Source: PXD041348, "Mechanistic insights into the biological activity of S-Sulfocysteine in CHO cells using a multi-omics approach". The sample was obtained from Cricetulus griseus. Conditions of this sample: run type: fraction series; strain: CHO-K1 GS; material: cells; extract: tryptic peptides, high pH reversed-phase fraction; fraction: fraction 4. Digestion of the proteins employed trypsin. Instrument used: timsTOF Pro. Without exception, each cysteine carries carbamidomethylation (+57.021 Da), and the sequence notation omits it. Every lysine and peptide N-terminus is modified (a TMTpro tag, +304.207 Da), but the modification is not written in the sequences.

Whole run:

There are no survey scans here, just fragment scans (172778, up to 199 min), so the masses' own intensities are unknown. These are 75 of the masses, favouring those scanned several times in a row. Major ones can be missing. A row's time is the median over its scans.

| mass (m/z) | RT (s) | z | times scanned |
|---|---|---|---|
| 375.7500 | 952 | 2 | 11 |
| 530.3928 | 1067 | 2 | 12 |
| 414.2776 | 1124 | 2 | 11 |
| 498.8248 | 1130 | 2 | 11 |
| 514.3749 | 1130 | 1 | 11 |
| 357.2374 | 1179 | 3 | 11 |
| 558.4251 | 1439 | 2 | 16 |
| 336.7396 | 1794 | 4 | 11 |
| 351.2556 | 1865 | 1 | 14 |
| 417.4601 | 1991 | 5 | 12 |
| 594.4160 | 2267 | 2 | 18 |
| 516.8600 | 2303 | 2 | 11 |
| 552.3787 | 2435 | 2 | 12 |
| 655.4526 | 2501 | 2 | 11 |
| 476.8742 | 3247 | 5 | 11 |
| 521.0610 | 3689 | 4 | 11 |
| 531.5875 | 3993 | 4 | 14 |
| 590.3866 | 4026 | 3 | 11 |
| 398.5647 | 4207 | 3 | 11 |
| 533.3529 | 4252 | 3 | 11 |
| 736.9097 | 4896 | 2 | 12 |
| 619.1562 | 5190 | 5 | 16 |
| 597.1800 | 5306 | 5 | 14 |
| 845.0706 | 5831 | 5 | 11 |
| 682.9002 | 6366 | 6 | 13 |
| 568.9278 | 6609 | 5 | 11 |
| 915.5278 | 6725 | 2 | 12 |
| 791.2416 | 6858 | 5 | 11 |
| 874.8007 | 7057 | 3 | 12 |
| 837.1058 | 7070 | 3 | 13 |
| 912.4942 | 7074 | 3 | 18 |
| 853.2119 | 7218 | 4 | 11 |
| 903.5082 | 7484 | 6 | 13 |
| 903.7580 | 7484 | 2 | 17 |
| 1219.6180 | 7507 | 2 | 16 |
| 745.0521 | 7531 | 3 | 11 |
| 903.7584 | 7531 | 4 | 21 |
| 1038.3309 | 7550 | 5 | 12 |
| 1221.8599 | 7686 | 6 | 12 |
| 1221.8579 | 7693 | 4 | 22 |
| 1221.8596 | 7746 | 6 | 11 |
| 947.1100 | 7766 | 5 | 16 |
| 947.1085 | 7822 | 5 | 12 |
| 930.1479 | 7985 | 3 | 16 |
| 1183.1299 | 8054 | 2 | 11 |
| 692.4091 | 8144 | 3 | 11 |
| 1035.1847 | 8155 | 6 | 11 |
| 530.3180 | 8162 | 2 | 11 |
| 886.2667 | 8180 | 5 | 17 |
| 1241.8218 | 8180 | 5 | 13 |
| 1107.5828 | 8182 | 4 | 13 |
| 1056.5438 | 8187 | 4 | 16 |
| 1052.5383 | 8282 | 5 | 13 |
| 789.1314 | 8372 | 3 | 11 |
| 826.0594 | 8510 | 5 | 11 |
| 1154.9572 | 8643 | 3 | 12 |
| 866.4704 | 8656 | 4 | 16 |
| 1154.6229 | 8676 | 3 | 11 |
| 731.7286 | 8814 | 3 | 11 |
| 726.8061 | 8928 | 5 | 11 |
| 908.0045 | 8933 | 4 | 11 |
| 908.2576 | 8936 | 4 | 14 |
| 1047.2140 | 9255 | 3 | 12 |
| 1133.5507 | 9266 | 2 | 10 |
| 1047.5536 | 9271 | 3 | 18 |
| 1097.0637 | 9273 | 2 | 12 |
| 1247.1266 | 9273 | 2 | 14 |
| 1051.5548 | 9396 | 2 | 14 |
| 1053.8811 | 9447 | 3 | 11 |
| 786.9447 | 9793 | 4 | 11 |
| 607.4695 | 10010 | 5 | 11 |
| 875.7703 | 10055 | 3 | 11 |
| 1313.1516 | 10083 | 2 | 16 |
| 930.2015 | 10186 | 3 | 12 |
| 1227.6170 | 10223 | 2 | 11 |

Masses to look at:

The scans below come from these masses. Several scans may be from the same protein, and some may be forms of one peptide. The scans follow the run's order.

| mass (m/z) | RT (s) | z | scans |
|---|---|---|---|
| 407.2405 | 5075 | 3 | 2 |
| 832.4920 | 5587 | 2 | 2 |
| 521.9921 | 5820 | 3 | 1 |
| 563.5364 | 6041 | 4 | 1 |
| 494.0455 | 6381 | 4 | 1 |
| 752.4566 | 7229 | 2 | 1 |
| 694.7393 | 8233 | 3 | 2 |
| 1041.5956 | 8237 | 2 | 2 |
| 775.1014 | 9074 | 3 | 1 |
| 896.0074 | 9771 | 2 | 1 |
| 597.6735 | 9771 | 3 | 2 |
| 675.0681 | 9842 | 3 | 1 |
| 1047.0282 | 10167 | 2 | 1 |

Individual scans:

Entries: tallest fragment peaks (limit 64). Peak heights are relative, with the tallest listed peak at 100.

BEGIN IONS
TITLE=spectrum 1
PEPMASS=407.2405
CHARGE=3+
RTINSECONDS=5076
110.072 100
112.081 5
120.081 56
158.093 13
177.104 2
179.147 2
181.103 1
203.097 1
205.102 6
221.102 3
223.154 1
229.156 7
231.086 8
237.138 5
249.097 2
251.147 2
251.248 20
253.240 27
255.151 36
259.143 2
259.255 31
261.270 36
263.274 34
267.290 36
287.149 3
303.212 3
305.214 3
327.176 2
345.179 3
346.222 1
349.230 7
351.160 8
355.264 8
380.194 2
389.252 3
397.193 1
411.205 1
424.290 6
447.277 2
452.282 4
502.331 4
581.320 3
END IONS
Matches:
#1 FEHLLTR	probable
What each peak is: 389.252: y3, 502.331: y4, 452.282: b1, 581.320: b2, 158.093: y1-NH3, 259.143: y2-NH3, 424.290: a1, 380.194: int EHL, 110.072: immonium H, 120.081: immonium F, 305.214: tag ion

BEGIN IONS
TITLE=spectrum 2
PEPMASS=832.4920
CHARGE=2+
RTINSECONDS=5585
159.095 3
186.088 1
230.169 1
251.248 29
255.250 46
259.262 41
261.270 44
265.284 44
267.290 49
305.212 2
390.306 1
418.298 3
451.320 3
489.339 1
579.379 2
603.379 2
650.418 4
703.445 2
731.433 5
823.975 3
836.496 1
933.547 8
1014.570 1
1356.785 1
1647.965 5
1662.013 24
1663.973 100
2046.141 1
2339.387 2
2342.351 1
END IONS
Matches:
#1 IANQPWAQK	probable
What each peak is: 451.320: y1, 579.379: y2, 650.418: y3, 836.496: y4, 933.547: y5, 418.298: b1, 489.339: b2, 603.379: b3, 731.433: b4, 1014.570: b6, 390.306: a1, 703.445: a4, 823.975: p-NH3^2, 1663.973: p, 305.212: tag ion

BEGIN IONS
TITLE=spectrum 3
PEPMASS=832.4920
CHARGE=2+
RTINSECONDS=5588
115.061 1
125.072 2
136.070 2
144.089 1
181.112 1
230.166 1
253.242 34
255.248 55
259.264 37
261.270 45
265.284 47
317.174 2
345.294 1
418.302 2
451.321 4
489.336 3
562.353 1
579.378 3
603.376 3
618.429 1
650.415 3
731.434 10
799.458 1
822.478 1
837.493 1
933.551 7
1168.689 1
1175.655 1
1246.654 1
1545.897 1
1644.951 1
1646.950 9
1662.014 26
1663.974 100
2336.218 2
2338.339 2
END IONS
The same precursor as scan 2 and at about the same time. The peaks in common include scan 2's b1, b2, b3, b4, y1, y2, y3 and y5.
Matches:
#1 IANQPWAQK	probable
What each peak is: 451.321: y1, 579.378: y2, 650.415: y3, 933.551: y5, 1175.655: y7, 418.302: b1, 489.336: b2, 603.376: b3, 731.434: b4, 562.353: y2-NH3, 1663.974: p

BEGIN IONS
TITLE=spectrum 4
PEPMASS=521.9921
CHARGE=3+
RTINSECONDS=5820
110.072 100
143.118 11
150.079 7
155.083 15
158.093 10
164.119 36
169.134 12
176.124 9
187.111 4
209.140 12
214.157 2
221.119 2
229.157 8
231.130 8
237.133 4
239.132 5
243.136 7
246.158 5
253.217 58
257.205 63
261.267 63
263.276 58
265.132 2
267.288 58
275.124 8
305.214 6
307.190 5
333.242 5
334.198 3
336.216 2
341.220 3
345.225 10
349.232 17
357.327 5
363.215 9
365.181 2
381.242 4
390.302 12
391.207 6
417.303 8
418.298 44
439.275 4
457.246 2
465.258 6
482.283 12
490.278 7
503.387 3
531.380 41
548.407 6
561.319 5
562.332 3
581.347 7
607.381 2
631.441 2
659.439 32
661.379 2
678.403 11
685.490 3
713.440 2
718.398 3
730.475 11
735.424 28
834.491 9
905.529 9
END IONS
Matches:
#1 LLQAVGPVHVAR	secure
What each peak is: 246.158: y2, 345.225: y3, 482.283: y4, 581.347: y5, 678.403: y6, 735.424: y7, 834.491: y8, 905.529: y9, 418.298: b1, 531.380: b2, 659.439: b3, 730.475: b4, 158.093: y1-NH3, 465.258: y4-NH3, 661.379: y6-NH3, 718.398: y7-NH3, 390.302: a1, 503.387: a2, 631.441: a3, 391.207: int GPVH, 110.072: immonium H, 305.214: tag ion

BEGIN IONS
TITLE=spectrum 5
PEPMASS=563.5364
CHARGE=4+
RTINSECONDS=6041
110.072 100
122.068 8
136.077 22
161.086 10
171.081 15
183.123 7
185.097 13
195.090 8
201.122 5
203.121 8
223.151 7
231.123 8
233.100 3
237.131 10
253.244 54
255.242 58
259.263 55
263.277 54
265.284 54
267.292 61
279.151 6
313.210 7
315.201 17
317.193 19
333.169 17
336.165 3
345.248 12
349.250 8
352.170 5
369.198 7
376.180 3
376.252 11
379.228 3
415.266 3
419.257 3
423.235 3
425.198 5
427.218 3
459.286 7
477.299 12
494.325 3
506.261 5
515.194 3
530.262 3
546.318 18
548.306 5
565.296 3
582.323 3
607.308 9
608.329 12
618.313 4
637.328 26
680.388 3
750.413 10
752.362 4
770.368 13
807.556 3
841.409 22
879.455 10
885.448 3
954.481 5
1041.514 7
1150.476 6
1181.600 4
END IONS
Matches:
#1 ATCIEMVTSLAYTHHGR	secure
What each peak is: 369.198: y3, 506.261: y4, 607.308: y5, 770.368: y6, 841.409: y7, 954.481: y8, 1041.514: y9, 376.252: b1, 477.299: b2, 637.328: b3, 750.413: b4, 879.455: b5, 352.170: y3-NH3, 752.362: y6-H2O, 459.286: b2-H2O, 110.072: immonium H, 136.077: immonium Y

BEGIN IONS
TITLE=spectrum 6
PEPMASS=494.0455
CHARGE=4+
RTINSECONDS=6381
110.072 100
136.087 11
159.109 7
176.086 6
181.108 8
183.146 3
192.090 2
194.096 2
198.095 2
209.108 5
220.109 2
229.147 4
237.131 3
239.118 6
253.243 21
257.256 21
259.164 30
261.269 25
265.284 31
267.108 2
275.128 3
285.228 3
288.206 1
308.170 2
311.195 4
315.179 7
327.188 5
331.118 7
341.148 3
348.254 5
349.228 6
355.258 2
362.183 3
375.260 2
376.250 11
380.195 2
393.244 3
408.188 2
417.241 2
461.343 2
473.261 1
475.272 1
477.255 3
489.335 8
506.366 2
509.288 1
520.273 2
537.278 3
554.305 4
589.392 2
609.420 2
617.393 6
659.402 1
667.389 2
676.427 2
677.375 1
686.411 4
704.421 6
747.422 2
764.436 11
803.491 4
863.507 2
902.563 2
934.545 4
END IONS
Matches:
#1 ALQSVVHAVPLHELR	secure
What each peak is: 288.206: y2, 417.241: y3, 554.305: y4, 667.389: y5, 764.436: y6, 863.507: y7, 934.545: y8, 376.250: b1, 489.335: b2, 617.393: b3, 704.421: b4, 803.491: b5, 902.563: b6, 537.278: y4-NH3, 747.422: y6-NH3, 686.411: b4-H2O, 348.254: a1, 461.343: a2, 589.392: a3, 676.427: a4, 267.108: int HE, 308.170: int VHA, 362.183: int LHE-H2O, 380.195: int LHE, 110.072: immonium H

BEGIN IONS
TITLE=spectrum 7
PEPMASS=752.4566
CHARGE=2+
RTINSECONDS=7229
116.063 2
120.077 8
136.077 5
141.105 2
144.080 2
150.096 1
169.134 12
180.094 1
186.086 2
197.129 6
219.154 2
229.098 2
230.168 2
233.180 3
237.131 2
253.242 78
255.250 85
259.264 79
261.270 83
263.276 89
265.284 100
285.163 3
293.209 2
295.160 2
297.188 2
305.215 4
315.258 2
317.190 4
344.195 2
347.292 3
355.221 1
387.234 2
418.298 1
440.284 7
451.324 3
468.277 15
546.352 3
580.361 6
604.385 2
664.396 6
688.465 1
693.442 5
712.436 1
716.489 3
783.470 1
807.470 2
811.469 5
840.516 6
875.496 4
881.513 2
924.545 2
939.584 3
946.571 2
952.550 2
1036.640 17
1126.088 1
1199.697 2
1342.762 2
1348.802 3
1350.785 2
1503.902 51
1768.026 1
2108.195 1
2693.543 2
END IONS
Matches:
#1 YPVFLEK	probable
What each peak is: 451.324: y1, 580.361: y2, 693.442: y3, 840.516: y4, 939.584: y5, 1036.640: y6, 468.277: b1, 664.396: b3, 811.469: b4, 924.545: b5, 440.284: a1, 783.470: a4, 1503.902: p, 136.077: immonium Y, 305.215: tag ion

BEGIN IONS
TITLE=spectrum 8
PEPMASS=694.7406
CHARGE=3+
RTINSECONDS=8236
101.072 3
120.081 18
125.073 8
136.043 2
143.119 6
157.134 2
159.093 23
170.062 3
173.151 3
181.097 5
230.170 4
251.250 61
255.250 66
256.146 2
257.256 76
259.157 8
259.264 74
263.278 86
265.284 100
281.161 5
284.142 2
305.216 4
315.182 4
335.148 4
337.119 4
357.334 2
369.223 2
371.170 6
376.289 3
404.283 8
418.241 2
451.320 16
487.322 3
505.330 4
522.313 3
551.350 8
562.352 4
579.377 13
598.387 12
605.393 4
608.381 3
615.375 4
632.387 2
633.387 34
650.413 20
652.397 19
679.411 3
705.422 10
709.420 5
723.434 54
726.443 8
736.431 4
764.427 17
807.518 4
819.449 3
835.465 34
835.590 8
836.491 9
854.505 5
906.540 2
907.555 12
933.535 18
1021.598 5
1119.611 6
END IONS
Relative to scan 2, the neutral mass is about 418.23 Da heavier. Shared peaks include that scan's y1, y2, y3 and y4. Moved by the same mass: scan 2's b2 to 907.555 (b6 here), b3 to 1021.598 (b7 here).
Matches:
#1 VFTAIANQPWAQK	secure
What each peak is: 451.320: y1, 579.377: y2, 650.413: y3, 836.491: y4, 404.283: b1, 551.350: b2, 652.397: b3, 723.434: b4, 907.555: b6, 1021.598: b7, 562.352: y2-NH3, 633.387: y3-NH3, 705.422: b4-H2O, 376.289: a1, 101.072: immonium Q, 120.081: immonium F, 159.093: immonium W, 305.216: tag ion

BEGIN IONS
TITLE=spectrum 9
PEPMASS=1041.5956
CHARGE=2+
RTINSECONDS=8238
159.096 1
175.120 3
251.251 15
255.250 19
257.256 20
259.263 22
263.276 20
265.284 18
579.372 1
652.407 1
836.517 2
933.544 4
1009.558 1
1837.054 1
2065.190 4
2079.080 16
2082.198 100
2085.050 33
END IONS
Against scan 2, the neutral mass is about 418.21 Da heavier. The peaks in common include that scan's y2 and y5. Moved by the same mass: scan 2's b1 to 836.517 (b5 here).
Matches:
#1 VFTAIANQPWAQK	probable
What each peak is: 579.372: y2, 933.544: y5, 652.407: b3, 836.517: b5, 2082.198: p

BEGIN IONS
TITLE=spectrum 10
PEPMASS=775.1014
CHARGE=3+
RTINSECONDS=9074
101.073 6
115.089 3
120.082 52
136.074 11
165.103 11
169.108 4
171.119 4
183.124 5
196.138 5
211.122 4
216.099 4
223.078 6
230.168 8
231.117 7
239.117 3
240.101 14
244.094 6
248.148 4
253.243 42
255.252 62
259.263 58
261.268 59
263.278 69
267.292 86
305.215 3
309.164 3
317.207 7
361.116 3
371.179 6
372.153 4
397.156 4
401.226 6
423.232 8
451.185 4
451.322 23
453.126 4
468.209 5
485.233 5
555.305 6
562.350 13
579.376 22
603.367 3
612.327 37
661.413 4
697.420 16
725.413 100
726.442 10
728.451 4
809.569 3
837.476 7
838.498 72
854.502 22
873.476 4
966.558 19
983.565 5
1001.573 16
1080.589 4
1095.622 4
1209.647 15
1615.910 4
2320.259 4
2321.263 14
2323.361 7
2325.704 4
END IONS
Matches:
#1 SYGILQQDIFQFQK	secure
What each peak is: 451.322: y1, 579.376: y2, 726.442: y3, 854.502: y4, 1001.573: y5, 555.305: b2, 612.327: b3, 725.413: b4, 838.498: b5, 966.558: b6, 1209.647: b8, 562.350: y2-NH3, 837.476: y4-NH3, 697.420: a4, 216.099: int QD-CO, 244.094: int QD, 372.153: int QQD, 485.233: int LQQD, 120.082: immonium F, 136.074: immonium Y, 305.215: tag ion

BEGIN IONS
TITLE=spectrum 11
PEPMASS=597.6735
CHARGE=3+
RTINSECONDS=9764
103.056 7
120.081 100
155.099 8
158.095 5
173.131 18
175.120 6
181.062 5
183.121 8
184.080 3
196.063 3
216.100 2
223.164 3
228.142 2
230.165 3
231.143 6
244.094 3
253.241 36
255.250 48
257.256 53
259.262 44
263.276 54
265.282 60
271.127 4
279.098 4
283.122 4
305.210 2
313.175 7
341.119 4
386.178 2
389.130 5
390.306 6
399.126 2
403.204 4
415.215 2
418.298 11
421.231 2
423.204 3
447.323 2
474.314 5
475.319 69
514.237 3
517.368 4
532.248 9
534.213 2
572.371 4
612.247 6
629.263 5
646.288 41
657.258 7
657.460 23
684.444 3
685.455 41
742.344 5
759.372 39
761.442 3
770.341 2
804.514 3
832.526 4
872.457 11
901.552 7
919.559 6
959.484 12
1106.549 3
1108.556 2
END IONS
Matches:
#1 LGPLFSLLNENNR	secure
What each peak is: 175.120: y1, 403.204: y3, 532.248: y4, 646.288: y5, 759.372: y6, 872.457: y7, 959.484: y8, 1106.549: y9, 418.298: b1, 475.319: b2, 572.371: b3, 685.455: b4, 832.526: b5, 919.559: b6, 386.178: y3-NH3, 514.237: y4-H2O, 629.263: y5-NH3, 742.344: y6-NH3, 901.552: b6-H2O, 390.306: a1, 447.323: a2, 657.460: a4, 244.094: int NE, 120.081: immonium F

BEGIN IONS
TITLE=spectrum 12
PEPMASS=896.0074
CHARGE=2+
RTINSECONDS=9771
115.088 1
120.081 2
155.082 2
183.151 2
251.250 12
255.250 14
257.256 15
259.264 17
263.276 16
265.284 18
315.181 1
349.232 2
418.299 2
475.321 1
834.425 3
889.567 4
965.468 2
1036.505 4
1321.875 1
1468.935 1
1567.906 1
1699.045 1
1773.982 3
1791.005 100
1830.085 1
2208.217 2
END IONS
Matches:
#1 LGPLFSLLNENNR	uncertain
What each peak is: 418.299: b1, 475.321: b2, 1791.005: p, 120.081: immonium F

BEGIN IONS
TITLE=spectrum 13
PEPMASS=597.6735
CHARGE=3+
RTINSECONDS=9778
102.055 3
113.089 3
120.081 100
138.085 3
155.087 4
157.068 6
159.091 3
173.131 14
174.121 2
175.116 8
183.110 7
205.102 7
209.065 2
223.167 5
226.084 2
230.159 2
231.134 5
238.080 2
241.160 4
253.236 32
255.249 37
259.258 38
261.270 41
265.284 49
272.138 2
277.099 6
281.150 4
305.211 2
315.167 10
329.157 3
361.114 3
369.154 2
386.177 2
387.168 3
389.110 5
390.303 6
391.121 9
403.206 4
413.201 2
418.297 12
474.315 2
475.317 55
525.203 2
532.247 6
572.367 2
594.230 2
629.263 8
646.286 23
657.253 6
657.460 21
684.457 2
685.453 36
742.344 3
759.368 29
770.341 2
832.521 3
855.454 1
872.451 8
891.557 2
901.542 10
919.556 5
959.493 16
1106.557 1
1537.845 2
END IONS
The same precursor as scan 11 and at about the same time. Recurring here: that scan's y1, y3, y4, y5, y6, y7, y8 and y9.
Matches:
#1 LGPLFSLLNENNR	secure
What each peak is: 175.116: y1, 403.206: y3, 532.247: y4, 646.286: y5, 759.368: y6, 872.451: y7, 959.493: y8, 1106.557: y9, 418.297: b1, 475.317: b2, 572.367: b3, 685.453: b4, 832.521: b5, 919.556: b6, 272.138: y2-NH3, 386.177: y3-NH3, 629.263: y5-NH3, 742.344: y6-NH3, 901.542: b6-H2O, 390.303: a1, 657.460: a4, 891.557: a6, 102.055: immonium E, 120.081: immonium F, 305.211: tag ion

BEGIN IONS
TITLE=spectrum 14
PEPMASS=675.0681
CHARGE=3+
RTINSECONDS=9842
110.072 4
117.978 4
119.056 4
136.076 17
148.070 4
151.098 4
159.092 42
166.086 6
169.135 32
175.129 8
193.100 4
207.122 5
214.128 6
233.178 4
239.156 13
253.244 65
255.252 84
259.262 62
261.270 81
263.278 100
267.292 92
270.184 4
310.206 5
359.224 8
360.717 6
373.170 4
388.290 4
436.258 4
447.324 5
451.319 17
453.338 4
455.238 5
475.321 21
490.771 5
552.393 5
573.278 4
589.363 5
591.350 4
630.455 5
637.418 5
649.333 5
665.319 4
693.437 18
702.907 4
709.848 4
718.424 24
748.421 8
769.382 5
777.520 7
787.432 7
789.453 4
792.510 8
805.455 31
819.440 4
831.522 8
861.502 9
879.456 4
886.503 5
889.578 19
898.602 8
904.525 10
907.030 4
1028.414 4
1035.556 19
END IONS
Matches:
#1 GLWGSVMVPVLEK	secure
What each peak is: 451.319: y1, 693.437: y3, 792.510: y4, 889.578: y5, 475.321: b2, 718.424: b4, 805.455: b5, 904.525: b6, 1035.556: b7, 787.432: b5-H2O, 886.503: b6-H2O, 447.324: a2, 159.092: immonium W

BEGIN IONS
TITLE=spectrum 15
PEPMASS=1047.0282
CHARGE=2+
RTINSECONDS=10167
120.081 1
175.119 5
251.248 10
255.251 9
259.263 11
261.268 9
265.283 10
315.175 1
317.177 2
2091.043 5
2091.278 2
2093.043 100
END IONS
Matches:
#1 LMFNSPGFVEFVMDR	uncertain
What each peak is: 175.119: y1, 2093.043: p, 120.081: immonium F

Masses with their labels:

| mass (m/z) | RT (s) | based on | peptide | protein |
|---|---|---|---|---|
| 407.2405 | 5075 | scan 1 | FEHLLTR | Psmd5 |
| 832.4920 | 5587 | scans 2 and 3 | IANQPWAQK | Psmd5 |
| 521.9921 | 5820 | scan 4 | LLQAVGPVHVAR | Psmd5 |
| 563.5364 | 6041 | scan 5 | ATCIEMVTSLAYTHHGR | Psmd5 |
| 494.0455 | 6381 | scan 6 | ALQSVVHAVPLHELR | Psmd5 |
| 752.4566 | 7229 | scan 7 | YPVFLEK | Psmd5 |
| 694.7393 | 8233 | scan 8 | VFTAIANQPWAQK | Psmd5 |
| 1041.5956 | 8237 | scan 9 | VFTAIANQPWAQK | Psmd5 |
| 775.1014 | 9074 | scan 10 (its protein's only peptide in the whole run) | SYGILQQDIFQFQK | Golgi membrane protein 1 (A0A8C2MS86) (rests on one peptide) |
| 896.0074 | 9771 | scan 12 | LGPLFSLLNENNR (uncertain) | Psmd5, if the peptide is right |
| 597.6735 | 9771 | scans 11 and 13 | LGPLFSLLNENNR | Psmd5 |
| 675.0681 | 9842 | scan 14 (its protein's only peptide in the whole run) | GLWGSVMVPVLEK | Pleckstrin homology domain-containing family G member 5 isoform X2 (A0A9J7FD64) (rests on one peptide) |
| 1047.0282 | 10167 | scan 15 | LMFNSPGFVEFVMDR (uncertain) | Psmd5, if the peptide is right |

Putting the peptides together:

- Scans 1, 2, 3, 4, 5, 6, 7, 8, 9, 11 and 13: 8 peptides of 26S proteasome non-ATPase regulatory subunit 5 (Psmd5, A0A8C2LA61). These scans cover residues 24-38, 46-58, 71-82, 225-241, 293-299, 339-345 and 417-429 of its 504 residues. Scans 12 and 15 may belong here too.